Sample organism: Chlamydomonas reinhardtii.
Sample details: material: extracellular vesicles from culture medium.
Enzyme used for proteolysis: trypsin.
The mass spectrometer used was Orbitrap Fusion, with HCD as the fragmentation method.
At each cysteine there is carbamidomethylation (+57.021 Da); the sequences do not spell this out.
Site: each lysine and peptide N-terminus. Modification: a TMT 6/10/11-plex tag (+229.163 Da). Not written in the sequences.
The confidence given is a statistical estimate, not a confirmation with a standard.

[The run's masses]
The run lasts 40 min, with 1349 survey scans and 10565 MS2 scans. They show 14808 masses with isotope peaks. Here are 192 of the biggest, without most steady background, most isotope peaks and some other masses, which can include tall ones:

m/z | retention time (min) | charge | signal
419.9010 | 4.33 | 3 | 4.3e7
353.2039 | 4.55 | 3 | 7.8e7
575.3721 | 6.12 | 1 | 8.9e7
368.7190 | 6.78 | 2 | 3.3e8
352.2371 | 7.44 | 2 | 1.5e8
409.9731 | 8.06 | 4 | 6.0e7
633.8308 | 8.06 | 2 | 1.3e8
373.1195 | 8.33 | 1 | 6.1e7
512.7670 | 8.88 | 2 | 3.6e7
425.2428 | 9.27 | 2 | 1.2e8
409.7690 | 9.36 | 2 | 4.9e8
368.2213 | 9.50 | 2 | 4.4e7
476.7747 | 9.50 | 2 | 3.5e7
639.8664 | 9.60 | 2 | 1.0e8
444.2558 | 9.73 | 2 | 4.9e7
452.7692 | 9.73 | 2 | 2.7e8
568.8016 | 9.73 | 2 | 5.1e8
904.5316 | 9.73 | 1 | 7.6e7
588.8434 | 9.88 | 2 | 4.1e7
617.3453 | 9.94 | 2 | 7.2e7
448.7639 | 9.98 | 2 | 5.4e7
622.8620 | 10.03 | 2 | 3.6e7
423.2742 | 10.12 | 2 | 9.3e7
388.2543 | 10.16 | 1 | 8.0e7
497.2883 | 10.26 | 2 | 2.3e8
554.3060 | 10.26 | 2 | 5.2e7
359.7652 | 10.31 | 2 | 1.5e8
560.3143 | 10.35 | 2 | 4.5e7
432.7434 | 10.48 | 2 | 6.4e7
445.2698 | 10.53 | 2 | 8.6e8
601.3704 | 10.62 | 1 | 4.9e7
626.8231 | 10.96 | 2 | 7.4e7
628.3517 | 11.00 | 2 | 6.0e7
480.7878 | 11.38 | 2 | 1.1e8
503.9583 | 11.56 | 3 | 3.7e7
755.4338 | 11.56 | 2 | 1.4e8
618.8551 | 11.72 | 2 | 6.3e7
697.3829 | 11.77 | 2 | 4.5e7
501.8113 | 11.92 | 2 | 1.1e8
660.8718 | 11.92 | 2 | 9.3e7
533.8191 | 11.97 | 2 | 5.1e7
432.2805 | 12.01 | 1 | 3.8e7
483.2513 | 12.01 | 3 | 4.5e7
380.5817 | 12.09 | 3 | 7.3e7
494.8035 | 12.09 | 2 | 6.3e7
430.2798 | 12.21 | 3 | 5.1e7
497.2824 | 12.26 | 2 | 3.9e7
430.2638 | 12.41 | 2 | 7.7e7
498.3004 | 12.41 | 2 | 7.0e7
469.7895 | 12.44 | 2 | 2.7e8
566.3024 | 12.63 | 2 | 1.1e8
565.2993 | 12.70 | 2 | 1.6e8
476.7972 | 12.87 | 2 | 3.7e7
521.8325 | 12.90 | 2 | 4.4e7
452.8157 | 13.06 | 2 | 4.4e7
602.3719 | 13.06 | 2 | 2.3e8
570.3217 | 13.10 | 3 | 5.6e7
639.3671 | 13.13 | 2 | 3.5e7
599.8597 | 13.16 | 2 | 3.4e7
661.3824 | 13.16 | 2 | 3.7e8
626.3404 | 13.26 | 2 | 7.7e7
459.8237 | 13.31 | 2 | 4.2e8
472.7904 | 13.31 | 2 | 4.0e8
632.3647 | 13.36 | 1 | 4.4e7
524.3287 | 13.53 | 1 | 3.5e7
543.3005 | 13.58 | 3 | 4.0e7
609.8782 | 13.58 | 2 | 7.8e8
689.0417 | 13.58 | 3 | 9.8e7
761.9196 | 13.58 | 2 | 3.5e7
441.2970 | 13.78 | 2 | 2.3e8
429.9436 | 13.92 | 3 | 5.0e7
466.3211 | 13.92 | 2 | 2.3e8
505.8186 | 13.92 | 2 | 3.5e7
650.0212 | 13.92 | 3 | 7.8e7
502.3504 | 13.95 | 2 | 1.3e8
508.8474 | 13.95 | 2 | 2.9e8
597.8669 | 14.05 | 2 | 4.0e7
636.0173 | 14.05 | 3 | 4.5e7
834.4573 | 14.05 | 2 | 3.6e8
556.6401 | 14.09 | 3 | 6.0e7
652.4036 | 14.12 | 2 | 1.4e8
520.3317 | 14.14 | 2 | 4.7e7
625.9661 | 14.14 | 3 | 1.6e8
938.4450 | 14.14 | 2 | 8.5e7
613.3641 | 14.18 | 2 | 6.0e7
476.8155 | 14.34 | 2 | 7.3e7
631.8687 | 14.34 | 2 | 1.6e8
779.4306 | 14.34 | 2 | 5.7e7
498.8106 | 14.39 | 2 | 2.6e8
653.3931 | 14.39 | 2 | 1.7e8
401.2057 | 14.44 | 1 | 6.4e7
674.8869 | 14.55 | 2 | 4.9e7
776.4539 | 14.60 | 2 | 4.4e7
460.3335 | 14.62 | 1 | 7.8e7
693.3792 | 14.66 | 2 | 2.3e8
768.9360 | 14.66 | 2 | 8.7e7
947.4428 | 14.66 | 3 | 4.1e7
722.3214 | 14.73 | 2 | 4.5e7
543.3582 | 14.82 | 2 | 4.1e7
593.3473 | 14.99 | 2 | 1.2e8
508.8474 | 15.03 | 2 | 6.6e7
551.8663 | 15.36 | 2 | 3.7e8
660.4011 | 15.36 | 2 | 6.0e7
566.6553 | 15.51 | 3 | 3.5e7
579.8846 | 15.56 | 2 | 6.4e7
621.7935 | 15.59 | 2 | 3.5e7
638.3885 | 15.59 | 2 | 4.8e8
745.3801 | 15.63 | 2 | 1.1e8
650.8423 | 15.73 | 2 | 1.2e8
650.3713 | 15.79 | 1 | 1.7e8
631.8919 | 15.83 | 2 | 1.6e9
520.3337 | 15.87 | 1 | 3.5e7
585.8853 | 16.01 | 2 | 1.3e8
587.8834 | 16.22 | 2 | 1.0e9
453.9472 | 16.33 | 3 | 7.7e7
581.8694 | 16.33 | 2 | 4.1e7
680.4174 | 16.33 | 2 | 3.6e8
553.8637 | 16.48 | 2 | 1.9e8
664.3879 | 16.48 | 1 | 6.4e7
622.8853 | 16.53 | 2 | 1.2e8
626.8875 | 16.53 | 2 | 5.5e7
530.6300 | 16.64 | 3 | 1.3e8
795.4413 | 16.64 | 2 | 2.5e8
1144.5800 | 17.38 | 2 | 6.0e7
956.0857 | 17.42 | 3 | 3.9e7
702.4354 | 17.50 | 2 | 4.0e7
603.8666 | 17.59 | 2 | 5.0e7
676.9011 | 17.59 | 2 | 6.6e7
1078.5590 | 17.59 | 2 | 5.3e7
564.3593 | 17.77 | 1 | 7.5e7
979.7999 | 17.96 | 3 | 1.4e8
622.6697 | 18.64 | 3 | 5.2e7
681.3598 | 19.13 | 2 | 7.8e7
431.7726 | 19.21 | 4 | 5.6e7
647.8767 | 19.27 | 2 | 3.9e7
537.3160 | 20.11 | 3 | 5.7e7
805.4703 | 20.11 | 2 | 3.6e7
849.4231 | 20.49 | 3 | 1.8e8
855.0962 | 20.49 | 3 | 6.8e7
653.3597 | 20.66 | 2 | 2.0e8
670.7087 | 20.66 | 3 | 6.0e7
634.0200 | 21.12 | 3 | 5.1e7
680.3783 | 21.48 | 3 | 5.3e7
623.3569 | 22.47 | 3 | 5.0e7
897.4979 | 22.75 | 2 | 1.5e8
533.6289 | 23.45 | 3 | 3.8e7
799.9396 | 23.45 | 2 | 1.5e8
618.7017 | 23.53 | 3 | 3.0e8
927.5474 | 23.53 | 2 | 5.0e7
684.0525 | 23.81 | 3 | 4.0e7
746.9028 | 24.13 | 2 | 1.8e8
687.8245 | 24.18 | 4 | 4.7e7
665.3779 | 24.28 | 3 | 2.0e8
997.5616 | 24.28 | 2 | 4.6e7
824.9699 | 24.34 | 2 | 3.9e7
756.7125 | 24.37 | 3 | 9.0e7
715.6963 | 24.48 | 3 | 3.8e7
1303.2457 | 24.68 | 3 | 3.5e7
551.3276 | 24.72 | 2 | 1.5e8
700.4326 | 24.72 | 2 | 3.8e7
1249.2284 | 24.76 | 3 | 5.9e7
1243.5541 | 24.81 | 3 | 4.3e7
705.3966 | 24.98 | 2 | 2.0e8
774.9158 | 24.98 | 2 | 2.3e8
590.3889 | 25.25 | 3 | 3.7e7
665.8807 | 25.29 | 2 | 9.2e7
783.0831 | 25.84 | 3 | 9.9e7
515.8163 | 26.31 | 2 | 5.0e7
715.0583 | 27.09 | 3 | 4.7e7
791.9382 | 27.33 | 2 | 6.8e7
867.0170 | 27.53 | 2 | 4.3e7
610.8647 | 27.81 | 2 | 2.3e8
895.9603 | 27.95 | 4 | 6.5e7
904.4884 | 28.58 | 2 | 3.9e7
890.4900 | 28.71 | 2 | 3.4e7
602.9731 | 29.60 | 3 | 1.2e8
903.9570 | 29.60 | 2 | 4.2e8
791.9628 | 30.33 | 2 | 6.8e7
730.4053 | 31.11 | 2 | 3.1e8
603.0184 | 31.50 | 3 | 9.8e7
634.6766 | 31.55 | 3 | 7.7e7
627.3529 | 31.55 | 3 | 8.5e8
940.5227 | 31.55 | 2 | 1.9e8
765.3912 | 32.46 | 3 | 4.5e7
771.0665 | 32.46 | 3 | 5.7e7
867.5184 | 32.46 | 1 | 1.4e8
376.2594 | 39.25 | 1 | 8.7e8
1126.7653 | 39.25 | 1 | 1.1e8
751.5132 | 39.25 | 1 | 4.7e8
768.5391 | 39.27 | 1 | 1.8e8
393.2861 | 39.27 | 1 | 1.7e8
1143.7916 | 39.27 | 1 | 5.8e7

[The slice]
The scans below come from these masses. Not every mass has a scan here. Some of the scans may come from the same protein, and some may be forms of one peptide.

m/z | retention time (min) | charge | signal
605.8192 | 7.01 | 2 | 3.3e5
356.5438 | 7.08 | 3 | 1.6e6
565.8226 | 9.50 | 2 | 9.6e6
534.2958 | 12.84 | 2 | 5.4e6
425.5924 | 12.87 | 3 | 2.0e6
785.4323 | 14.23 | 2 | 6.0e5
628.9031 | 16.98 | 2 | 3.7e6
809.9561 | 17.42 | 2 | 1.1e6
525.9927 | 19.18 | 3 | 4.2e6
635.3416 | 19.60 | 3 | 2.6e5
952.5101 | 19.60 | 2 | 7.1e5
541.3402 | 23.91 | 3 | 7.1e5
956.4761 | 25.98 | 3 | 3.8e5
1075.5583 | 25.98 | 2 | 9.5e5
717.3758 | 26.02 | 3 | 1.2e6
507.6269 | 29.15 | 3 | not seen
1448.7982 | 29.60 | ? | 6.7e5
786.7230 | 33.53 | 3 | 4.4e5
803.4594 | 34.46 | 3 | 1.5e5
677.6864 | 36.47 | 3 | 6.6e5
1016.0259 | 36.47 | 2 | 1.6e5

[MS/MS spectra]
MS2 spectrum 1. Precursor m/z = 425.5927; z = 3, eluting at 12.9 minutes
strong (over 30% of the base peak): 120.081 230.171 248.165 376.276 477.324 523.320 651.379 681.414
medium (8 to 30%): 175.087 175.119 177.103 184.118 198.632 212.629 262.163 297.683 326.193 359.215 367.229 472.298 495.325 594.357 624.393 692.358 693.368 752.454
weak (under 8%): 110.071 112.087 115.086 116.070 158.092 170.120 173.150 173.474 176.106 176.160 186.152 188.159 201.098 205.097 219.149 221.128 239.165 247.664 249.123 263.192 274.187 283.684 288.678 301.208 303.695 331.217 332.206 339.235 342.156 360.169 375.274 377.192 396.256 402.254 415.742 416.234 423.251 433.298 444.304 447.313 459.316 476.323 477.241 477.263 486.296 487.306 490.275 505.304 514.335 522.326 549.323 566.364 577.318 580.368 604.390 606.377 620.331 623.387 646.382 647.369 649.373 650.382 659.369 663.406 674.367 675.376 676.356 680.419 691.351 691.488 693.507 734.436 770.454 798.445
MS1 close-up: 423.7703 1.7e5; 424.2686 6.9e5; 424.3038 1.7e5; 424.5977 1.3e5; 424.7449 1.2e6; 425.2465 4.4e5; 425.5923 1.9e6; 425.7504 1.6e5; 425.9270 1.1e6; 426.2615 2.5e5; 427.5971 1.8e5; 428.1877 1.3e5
Suggested sequence: HGVAGFTK (0.95)
Identified fragments:
376.276: y1
477.324: y2
239.165: y2++
624.393: y3
681.414: y4
752.454: y5
367.229: b1
184.118: b1++
212.629: b2++
523.320: b3
262.163: b3++
594.357: b4
297.683: b4++
651.379: b5
326.193: b5++
798.445: b6
459.316: y2-H2O
606.377: y3-H2O
303.695: y3-H2O++
663.406: y4-H2O
332.206: y4-H2O++
734.436: y5-H2O
505.304: b3-H2O
288.678: b4-H2O++
339.235: a1
396.256: a2
495.325: a3
566.364: a4
623.387: a5
770.454: a6
177.103: int(GF-CO)
205.097: int(GF)
221.128: int(FT-CO)
249.123: int(FT)
110.071: imm. H
120.081: imm. F
230.171: tag ion

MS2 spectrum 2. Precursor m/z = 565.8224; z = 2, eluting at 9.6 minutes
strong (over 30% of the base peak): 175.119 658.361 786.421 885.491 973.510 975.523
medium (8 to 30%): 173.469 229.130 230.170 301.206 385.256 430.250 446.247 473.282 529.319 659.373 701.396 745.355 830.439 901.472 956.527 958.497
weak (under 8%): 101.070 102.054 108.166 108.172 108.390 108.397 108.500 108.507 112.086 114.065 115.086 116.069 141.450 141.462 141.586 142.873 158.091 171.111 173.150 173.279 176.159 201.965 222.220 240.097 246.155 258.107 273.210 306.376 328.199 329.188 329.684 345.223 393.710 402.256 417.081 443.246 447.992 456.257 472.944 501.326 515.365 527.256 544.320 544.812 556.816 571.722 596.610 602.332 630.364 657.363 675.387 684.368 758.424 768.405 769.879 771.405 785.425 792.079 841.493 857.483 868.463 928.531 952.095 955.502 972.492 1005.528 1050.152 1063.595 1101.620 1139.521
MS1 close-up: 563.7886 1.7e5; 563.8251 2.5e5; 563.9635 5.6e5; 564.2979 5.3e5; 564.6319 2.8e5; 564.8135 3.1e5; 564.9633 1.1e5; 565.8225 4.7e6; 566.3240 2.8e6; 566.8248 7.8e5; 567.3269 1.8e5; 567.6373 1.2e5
Suggested sequence: AEVEQVAR (0.99)
Identified fragments:
175.119: y1
246.155: y2
345.223: y3
473.282: y4
602.332: y5
701.396: y6
830.439: y7
301.206: b1
430.250: b2
529.319: b3
658.361: b4
786.421: b5
885.491: b6
956.527: b7
158.091: y1-NH3
229.130: y2-NH3
328.199: y3-NH3
456.257: y4-NH3
684.368: y6-NH3
768.405: b5-H2O
868.463: b6-NH3
273.210: a1
402.256: a2
501.326: a3
630.364: a4
758.424: a5
928.531: a7
556.816: prec-H2O++
171.111: int(VA)
240.097: int(EQ-H2O)
258.107: int(EQ)
101.070: imm. Q
102.054: imm. E
112.086: imm. R-NH3
230.170: tag ion

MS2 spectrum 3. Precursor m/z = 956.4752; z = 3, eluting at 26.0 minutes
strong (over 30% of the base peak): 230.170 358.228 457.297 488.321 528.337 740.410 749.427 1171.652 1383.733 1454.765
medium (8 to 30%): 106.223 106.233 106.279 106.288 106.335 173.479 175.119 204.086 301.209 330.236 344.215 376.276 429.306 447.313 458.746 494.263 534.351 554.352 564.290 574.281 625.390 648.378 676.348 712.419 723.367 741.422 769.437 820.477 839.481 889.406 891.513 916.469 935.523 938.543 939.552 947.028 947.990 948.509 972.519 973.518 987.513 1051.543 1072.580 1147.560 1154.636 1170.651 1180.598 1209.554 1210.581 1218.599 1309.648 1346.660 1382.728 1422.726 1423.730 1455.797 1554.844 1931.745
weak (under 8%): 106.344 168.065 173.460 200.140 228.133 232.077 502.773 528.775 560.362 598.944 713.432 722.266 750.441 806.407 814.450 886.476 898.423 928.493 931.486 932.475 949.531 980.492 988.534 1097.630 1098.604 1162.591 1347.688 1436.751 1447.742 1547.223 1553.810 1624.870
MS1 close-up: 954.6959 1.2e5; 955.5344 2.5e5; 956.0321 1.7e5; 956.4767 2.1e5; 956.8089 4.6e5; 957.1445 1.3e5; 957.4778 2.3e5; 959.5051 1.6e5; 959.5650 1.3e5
Suggested sequence: NPIASGM[+15.9949]ACAQVLEECAATNSAK (0.99)
Identified fragments:
376.276: y1
447.313: y2
534.351: y3
648.378: y4
749.427: y5
820.477: y6
891.513: y7
1051.543: y8
1180.598: y9
1309.648: y10
1422.726: y11
344.215: b1
554.352: b3
625.390: b4
712.419: b5
769.437: b6
916.469: b7
987.513: b8
1147.560: b9
1218.599: b10
1346.660: b11
429.306: y2-H2O
1162.591: y9-H2O
230.170: tag ion
1423.730: y11 isotope

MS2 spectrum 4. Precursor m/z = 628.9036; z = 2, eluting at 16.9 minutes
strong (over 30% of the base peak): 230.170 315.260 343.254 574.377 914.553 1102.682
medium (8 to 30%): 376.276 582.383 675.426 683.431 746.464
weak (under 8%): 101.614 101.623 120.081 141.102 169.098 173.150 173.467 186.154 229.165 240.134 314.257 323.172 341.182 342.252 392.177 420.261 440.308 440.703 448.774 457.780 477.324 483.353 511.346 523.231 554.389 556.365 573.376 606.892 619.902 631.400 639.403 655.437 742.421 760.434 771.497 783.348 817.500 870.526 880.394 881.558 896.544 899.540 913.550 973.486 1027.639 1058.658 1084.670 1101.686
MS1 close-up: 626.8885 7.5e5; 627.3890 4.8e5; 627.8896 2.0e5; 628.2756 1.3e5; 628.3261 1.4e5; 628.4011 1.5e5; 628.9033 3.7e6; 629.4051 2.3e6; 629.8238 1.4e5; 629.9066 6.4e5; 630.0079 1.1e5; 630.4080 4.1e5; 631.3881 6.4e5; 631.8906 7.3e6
Suggested sequence: LPAATPTK (0.98)
Identified fragments:
376.276: y1
477.324: y2
574.377: y3
675.426: y4
746.464: y5
817.500: y6
914.553: y7
457.780: y7++
343.254: b1
440.308: b2
511.346: b3
582.383: b4
683.431: b5
556.365: y3-H2O
896.544: y7-H2O
448.774: y7-H2O++
315.260: a1
483.353: a3
554.389: a4
655.437: a5
619.902: prec-H2O++
141.102: int(PA-CO)
169.098: int(PA)
240.134: int(PAA)
341.182: int(PAAT)
230.170: tag ion

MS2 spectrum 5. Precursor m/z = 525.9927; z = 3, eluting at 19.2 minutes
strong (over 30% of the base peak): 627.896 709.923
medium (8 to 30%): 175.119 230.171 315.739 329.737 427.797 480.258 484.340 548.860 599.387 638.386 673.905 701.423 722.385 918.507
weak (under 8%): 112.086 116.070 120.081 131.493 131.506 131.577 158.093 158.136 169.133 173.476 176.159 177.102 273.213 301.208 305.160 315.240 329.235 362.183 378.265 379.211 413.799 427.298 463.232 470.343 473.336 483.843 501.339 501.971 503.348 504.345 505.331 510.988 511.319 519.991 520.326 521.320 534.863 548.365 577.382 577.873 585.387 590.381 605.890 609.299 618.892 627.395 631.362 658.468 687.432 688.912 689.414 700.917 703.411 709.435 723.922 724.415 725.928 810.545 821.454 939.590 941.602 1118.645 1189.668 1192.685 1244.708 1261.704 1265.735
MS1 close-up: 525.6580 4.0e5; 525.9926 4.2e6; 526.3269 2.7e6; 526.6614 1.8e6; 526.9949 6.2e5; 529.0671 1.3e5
Suggested sequence: AKPVIETGFR (0.99)
Identified fragments:
175.119: y1
379.211: y3
480.258: y4
609.299: y5
722.385: y6
821.454: y7
918.507: y8
638.386: y9++
301.208: b1
658.468: b2
329.737: b2++
378.265: b3++
427.797: b4++
484.340: b5++
548.860: b6++
599.387: b7++
627.896: b8++
158.093: y1-NH3
305.160: y2-NH3
362.183: y3-NH3
463.232: y4-NH3
590.381: b7-H2O++
618.892: b8-H2O++
273.213: a1
519.991: prec-H2O+++
112.086: imm. R-NH3
120.081: imm. F
230.171: tag ion
520.326: prec-H2O+++ isotope

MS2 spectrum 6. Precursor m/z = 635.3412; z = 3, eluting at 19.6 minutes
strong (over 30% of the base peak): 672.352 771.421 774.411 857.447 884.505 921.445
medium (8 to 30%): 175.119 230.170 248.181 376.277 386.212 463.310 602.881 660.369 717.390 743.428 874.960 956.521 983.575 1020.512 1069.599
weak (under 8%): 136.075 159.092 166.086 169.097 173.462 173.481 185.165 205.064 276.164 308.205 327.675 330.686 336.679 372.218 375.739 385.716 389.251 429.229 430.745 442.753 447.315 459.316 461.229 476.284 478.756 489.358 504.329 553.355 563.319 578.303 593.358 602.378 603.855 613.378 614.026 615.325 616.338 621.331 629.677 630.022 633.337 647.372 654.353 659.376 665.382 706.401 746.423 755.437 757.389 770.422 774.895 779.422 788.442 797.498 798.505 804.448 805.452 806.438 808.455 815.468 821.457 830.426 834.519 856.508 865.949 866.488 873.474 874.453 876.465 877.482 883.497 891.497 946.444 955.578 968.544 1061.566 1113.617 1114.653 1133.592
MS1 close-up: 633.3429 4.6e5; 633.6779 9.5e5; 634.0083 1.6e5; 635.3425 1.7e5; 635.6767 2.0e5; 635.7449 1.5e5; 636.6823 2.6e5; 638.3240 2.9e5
Suggested sequence: GPSGSGVLVM[+15.9949]GGPSSLTR (0.99)
Identified fragments:
175.119: y1
276.164: y2
389.251: y3
476.284: y4
563.319: y5
660.369: y6
330.686: y6++
717.390: y7
774.411: y8
921.445: y9
461.229: y9++
1020.512: y10
1133.592: y11
615.325: b5
672.352: b6
771.421: b7
884.505: b8
983.575: b9
757.389: y8-NH3
857.447: y9-CH4SO
429.229: y9-CH4SO++
956.521: y10-CH4SO
1069.599: y11-CH4SO
866.488: b8-H2O
743.428: a7
856.508: a8
955.578: a9
205.064: int(M[+15.9949]G)
230.170: tag ion

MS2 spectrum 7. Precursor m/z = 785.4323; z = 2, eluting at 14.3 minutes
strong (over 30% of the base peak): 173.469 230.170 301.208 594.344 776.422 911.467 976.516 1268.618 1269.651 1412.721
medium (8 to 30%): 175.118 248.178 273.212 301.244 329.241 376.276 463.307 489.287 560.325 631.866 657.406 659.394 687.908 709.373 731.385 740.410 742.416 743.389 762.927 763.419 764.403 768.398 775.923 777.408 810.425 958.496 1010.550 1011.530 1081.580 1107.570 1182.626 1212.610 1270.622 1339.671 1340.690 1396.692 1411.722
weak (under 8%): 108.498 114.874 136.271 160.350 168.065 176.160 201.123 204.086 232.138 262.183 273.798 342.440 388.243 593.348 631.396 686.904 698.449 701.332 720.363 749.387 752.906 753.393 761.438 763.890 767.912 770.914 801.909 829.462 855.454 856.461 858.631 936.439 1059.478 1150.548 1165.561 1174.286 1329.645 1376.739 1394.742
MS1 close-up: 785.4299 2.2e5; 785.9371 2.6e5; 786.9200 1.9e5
Suggested sequence: ASTAVTTDMSK (0.99)
Identified fragments:
376.276: y1
463.307: y2
594.344: y3
709.373: y4
810.425: y5
911.467: y6
1010.550: y7
1081.580: y8
1182.626: y9
1269.651: y10
301.208: b1
388.243: b2
489.287: b3
560.325: b4
659.394: b5
976.516: b8
958.496: b8-H2O
273.212: a1
631.396: a5
776.422: prec-H2O++
230.170: tag ion

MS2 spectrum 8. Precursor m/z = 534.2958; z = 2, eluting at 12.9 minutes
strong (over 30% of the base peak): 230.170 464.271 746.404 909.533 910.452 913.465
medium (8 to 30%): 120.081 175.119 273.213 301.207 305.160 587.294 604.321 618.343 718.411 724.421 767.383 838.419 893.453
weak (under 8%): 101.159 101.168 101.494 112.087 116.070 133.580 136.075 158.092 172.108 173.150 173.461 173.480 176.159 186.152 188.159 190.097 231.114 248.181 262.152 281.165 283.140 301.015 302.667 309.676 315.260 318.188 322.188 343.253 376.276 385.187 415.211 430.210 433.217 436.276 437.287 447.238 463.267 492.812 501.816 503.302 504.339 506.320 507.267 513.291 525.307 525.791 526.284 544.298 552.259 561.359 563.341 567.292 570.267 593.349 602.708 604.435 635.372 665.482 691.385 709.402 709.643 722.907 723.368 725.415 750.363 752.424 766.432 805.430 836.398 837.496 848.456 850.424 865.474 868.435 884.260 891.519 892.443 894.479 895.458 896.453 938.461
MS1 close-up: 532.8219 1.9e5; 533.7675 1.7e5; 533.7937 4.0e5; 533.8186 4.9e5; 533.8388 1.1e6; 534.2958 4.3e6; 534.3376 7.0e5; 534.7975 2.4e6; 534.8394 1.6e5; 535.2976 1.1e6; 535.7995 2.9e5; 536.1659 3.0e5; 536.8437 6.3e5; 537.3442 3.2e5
Suggested sequence: AYPGQFR (0.95)
Identified fragments:
175.119: y1
322.188: y2
507.267: y4
604.321: y5
302.667: y5++
767.383: y6
301.207: b1
464.271: b2
618.343: b4
746.404: b5
158.092: y1-NH3
305.160: y2-NH3
433.217: y3-NH3
587.294: y5-NH3
750.363: y6-NH3
273.213: a1
436.276: a2
718.411: a5
283.140: int(PGQ)
430.210: int(PGQF)
112.087: imm. R-NH3
120.081: imm. F
136.075: imm. Y
230.170: tag ion

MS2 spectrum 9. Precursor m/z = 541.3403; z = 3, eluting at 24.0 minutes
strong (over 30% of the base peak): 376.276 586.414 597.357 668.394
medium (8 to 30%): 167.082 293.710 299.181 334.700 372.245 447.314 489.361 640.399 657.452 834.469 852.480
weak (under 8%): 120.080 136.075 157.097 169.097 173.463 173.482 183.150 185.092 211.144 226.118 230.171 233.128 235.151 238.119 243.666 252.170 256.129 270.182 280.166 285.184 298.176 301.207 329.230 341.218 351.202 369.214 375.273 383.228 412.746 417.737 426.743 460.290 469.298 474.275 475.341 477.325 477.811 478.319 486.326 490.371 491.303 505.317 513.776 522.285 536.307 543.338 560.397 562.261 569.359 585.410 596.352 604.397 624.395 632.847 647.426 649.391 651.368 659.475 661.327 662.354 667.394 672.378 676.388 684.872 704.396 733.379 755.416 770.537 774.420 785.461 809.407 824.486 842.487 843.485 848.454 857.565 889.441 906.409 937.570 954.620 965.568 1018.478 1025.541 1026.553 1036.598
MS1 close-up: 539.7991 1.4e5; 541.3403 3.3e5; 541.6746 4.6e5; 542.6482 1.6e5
Suggested sequence: AAPQAPSLAPLK (0.99)
Identified fragments:
376.276: y1
489.361: y2
586.414: y3
293.710: y3++
657.452: y4
329.230: y4++
770.537: y5
857.565: y6
954.620: y7
477.811: y7++
301.207: b1
372.245: b2
469.298: b3
597.357: b4
668.394: b5
852.480: b7
965.568: b8
1036.598: b9
651.368: b5-NH3
834.469: b7-H2O
569.359: a4
640.399: a5
824.486: a7
937.570: a8
157.097: int(PS-CO)
167.082: int(PS-H2O)
169.097: int(AP)
183.150: int(PL-CO)
185.092: int(PS)
211.144: int(PL)
226.118: int(PQ)
238.119: int(APS-H2O)
256.129: int(APS)
280.166: int(PSL-H2O)
298.176: int(PSL)
369.214: int(APSL)
230.171: tag ion

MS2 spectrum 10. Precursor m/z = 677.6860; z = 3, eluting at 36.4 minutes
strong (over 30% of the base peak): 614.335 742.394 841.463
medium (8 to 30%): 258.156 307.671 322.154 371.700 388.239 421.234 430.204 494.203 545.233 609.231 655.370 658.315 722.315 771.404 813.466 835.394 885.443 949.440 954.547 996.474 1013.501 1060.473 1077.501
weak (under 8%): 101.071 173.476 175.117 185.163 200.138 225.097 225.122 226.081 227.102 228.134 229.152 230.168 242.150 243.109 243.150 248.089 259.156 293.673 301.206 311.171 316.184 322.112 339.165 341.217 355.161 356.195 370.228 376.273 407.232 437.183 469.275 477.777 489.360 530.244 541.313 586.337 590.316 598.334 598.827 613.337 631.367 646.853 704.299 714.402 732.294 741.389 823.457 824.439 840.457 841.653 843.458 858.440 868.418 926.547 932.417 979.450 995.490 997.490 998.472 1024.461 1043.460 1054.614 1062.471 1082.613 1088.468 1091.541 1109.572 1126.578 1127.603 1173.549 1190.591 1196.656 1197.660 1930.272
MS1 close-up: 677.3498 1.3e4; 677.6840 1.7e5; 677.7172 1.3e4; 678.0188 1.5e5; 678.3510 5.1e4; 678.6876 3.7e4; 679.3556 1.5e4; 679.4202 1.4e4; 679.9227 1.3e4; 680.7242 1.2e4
Suggested sequence: ASPEQVLQNLLDGN[+0.9840]M[+15.9949]R (0.99)
Identified fragments:
175.117: y1
322.154: y2
437.183: y3
494.203: y4
609.231: y5
722.315: y6
835.394: y7
949.440: y8
1077.501: y9
1190.591: y10
301.206: b1
388.239: b2
614.335: b4
742.394: b5
841.463: b6
954.547: b7
1082.613: b8
1196.656: b9
258.156: y2-CH4SO
430.204: y4-CH4SO
545.233: y5-CH4SO
658.315: y6-CH4SO
704.299: y6-H2O
771.404: y7-CH4SO
885.443: y8-CH4SO
932.417: y8-NH3
1013.501: y9-CH4SO
1060.473: y9-NH3
530.244: y9-H2O++
1173.549: y10-NH3
370.228: b2-H2O
823.457: b6-H2O
824.439: b6-NH3
586.337: a4
714.402: a5
813.466: a6
926.547: a7
1054.614: a8
200.138: int(QV-CO)
227.102: int(PE)
228.134: int(QV)
242.150: int(LQ)
243.109: int(QN)
341.217: int(QVL)
355.161: int(PEQ)
356.195: int(LQN)
469.275: int(QVLQ)
101.071: imm. Q
230.168: tag ion
1197.660: b9 isotope

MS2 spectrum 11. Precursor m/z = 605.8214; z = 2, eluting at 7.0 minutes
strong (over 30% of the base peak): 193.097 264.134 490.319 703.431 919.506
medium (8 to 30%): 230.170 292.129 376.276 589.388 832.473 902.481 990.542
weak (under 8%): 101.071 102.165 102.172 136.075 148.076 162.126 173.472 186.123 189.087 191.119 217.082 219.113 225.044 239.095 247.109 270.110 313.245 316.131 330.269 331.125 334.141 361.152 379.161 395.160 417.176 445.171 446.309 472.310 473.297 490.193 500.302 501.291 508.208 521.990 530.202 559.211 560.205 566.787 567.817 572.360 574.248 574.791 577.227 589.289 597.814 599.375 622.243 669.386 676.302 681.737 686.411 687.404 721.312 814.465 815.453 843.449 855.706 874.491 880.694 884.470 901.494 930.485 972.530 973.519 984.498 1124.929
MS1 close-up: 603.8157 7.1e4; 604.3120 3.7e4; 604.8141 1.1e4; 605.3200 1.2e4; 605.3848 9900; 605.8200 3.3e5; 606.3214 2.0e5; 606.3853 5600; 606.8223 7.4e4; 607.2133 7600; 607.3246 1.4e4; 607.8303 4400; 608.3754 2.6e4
Suggested sequence: not identified

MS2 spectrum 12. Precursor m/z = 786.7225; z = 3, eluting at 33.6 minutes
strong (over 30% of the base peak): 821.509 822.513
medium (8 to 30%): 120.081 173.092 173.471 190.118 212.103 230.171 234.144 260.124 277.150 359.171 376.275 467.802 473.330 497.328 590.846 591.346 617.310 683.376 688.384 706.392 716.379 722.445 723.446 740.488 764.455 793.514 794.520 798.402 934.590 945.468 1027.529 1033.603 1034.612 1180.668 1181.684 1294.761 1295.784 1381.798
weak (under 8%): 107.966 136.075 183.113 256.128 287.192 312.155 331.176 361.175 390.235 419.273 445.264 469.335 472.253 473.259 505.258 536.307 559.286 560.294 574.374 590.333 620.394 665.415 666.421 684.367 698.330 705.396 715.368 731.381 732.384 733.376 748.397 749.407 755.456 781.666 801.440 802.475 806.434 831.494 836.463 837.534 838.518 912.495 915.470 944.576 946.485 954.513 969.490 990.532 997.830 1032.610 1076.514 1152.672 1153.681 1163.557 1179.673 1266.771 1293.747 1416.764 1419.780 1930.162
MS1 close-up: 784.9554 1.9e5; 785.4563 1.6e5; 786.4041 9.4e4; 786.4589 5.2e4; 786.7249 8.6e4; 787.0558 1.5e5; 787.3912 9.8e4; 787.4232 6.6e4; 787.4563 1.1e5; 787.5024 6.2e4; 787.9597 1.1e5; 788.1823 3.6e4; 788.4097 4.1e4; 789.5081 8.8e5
Suggested sequence: DSQGVPVDPASMFDFCK (0.90)
Identified fragments:
376.275: y1
536.307: y2
683.376: y3
798.402: y4
945.468: y5
1076.514: y6
560.294: b3
617.310: b4
716.379: b5
912.495: b7
1027.529: b8
688.384: a5
120.081: imm. F
230.171: tag ion

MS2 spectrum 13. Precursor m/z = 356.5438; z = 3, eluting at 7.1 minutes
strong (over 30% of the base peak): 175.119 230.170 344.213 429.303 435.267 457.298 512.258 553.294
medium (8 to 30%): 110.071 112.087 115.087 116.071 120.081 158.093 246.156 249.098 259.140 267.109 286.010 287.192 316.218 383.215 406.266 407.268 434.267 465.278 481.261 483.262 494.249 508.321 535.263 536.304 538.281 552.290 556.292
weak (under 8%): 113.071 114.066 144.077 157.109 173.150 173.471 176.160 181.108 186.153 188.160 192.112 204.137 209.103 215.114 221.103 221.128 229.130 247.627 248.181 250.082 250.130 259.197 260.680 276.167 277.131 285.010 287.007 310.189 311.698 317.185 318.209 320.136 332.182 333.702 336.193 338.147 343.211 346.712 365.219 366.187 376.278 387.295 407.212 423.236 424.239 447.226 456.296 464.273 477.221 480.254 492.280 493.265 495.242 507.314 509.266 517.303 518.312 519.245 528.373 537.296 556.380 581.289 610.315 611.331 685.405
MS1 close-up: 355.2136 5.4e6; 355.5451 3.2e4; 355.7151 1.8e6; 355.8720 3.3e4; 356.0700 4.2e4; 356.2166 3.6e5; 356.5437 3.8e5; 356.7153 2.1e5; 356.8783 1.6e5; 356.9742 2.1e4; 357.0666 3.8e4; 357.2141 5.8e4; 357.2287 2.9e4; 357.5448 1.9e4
Suggested sequence: NLVEHAR (0.90)
Identified fragments:
175.119: y1
246.156: y2
383.215: y3
192.112: y3++
512.258: y4
611.331: y5
344.213: b1
457.298: b2
685.405: b4
157.109: y1-H2O
158.093: y1-NH3
229.130: y2-NH3
366.187: y3-NH3
494.249: y4-H2O
247.627: y4-H2O++
316.218: a1
429.303: a2
528.373: a3
181.108: int(HA-CO)
209.103: int(HA)
249.098: int(EH-H2O)
267.109: int(EH)
320.136: int(EHA-H2O)
338.147: int(EHA)
110.071: imm. H
112.087: imm. R-NH3
230.170: tag ion

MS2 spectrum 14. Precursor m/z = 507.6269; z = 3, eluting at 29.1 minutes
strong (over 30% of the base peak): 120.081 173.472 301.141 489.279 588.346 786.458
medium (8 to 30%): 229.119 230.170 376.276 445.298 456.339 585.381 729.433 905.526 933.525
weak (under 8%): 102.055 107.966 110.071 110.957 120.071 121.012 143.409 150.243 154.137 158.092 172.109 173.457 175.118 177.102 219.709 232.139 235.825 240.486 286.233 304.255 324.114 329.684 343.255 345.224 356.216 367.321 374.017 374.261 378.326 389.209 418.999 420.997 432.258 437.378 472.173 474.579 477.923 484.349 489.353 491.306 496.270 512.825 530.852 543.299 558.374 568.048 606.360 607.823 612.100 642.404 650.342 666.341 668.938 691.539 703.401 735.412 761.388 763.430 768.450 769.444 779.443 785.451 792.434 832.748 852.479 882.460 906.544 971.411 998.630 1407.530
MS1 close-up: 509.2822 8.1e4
Suggested sequence: LLEGSGFVGSLGR (0.99)
Identified fragments:
175.118: y1
232.139: y2
345.224: y3
432.258: y4
489.279: y5
588.346: y6
735.412: y7
792.434: y8
343.255: b1
456.339: b2
585.381: b3
642.404: b4
729.433: b5
786.458: b6
933.525: b7
158.092: y1-NH3
768.450: b6-H2O
905.526: a7
102.055: imm. E
120.081: imm. F
230.170: tag ion

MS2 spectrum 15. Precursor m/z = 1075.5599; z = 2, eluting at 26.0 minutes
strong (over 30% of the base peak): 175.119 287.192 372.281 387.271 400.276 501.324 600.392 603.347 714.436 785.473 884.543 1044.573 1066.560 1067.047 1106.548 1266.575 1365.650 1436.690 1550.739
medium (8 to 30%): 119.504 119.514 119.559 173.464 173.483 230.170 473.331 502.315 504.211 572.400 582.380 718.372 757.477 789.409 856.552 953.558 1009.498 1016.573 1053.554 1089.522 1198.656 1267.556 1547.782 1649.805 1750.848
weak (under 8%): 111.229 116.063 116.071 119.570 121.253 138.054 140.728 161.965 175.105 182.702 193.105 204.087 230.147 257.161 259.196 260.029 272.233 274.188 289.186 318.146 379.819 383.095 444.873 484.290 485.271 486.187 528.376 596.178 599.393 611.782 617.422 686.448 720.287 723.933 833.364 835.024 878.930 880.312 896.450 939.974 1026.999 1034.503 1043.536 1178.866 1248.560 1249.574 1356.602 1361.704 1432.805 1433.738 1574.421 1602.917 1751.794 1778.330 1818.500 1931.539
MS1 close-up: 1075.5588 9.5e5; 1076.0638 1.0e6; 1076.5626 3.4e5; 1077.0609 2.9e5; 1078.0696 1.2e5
Suggested sequence: GITVNAVCPGYADTDLVR (0.99)
Identified fragments:
175.119: y1
274.188: y2
387.271: y3
603.347: y5
718.372: y6
789.409: y7
1009.498: y9
1106.548: y10
1266.575: y11
1365.650: y12
1436.690: y13
1550.739: y14
1649.805: y15
1750.848: y16
287.192: b1
400.276: b2
501.324: b3
600.392: b4
714.436: b5
785.473: b6
884.543: b7
1044.573: b8
1198.656: b10
1361.704: b11
1547.782: b13
257.161: y2-NH3
484.290: y4-H2O
485.271: y4-NH3
1089.522: y10-NH3
1248.560: y11-H2O
582.380: b4-H2O
259.196: a1
372.281: a2
473.331: a3
572.400: a4
757.477: a6
856.552: a7
1016.573: a8
1066.560: prec-H2O++
1067.047: prec-NH3++
318.146: int(PGY)
504.211: int(PGYAD)
230.170: tag ion
1249.574: y11-H2O isotope

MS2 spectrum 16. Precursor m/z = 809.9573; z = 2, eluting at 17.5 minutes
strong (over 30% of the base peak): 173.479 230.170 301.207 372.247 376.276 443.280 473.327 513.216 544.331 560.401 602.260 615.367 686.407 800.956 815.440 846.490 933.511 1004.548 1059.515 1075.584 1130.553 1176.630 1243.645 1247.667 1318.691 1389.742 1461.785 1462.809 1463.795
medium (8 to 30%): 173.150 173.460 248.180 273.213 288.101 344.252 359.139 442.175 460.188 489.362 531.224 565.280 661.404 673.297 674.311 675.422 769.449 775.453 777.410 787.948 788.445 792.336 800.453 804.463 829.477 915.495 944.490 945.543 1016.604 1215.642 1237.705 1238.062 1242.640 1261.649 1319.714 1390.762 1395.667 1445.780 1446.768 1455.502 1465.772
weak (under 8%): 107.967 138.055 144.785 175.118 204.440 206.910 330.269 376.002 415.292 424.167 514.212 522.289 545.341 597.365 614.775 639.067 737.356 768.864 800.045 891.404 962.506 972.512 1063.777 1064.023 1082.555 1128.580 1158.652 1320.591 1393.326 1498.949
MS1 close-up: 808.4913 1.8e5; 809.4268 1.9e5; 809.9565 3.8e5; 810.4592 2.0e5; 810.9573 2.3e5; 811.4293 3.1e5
Suggested sequence: AAATAAEEDALK (0.99)
Identified fragments:
376.276: y1
489.362: y2
560.401: y3
675.422: y4
804.463: y5
933.511: y6
1004.548: y7
1075.584: y8
1176.630: y9
1247.667: y10
1318.691: y11
301.207: b1
372.247: b2
443.280: b3
544.331: b4
615.367: b5
686.407: b6
815.440: b7
944.490: b8
1059.515: b9
1130.553: b10
1243.645: b11
915.495: y6-H2O
597.365: b5-H2O
273.213: a1
344.252: a2
415.292: a3
1215.642: a11
800.956: prec-H2O++
230.170: tag ion

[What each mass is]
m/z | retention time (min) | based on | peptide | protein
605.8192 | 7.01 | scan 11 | unassigned | -
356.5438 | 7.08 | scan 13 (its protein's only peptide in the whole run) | NLVEHAR | CREG-like beta-barrel domain-containing protein (A8J605) (rests on one peptide)
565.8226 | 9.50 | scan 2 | AEVEQVAR | Ion transport domain-containing protein (A0A2K3DE40)
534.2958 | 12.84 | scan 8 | AYPGQFR | PETH
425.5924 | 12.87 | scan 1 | HGVAGFTK | 3-oxoacyl-[acyl-carrier-protein] reductase (A8JDL8)
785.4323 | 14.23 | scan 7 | ASTAVTTDMSK | PETH
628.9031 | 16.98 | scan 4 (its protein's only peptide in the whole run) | LPAATPTK | PKD/REJ-like domain-containing protein (A0A2K3CYA4) (rests on one peptide)
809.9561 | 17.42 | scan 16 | AAATAAEEDALK | Cilia- and flagella-associated protein 36 (A0A2K3DD80)
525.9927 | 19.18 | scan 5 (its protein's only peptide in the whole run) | AKPVIETGFR | Hyaluronan/mRNA-binding protein domain-containing protein (A8J087) (rests on one peptide)
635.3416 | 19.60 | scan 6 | GPSGSGVLVM[+15.9949]GGPSSLTR | Ion transport domain-containing protein (A0A2K3DE40)
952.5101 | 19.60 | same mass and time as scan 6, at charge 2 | GPSGSGVLVM[+15.9949]GGPSSLTR | Ion transport domain-containing protein (A0A2K3DE40)
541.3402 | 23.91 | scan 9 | AAPQAPSLAPLK | Cilia- and flagella-associated protein 36 (A0A2K3DD80)
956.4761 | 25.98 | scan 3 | NPIASGM[+15.9949]ACAQVLEECAATNSAK | Ion transport domain-containing protein (A0A2K3DE40)
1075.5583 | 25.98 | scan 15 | GITVNAVCPGYADTDLVR | 3-oxoacyl-[acyl-carrier-protein] reductase (A8JDL8)
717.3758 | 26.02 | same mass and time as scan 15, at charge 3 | GITVNAVCPGYADTDLVR | 3-oxoacyl-[acyl-carrier-protein] reductase (A8JDL8)
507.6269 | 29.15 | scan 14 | LLEGSGFVGSLGR | Ion transport domain-containing protein (A0A2K3DE40)
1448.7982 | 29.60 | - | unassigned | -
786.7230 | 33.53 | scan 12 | DSQGVPVDPASMFDFCK | Ion transport domain-containing protein (A0A2K3DE40)
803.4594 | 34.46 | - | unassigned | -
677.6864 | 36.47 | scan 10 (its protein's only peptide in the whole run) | ASPEQVLQNLLDGN[+0.9840]M[+15.9949]R | Cah6 (rests on one peptide)
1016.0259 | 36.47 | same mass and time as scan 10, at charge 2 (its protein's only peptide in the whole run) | ASPEQVLQNLLDGN[+0.9840]M[+15.9949]R | Cah6 (rests on one peptide)

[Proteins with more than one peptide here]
- Scans 1 and 15: 2 peptides of 3-oxoacyl-[acyl-carrier-protein] reductase (CHLRE_12g495850v5, A8JDL8). These scans cover residues 166-173 and 183-200 of its 266 residues.
- Scans 2, 3, 6, 12 and 14: 5 peptides of Ion transport domain-containing protein (CHLRE_09g390578v5, A0A2K3DE40). These scans cover residues 57-73, 364-386, 541-553, 1323-1330 and 1374-1391 of its 1404 residues.
- Scans 7 and 8: 2 peptides of Ferredoxin--NADP reductase, chloroplastic (PETH, P53991). These scans cover residues 39-49 and 263-269 of its 354 residues.
- Scans 9 and 16: 2 peptides of Cilia- and flagella-associated protein 36 (CHLRE_09g395250v5, A0A2K3DD80). These scans cover residues 132-143 and 310-321 of its 485 residues.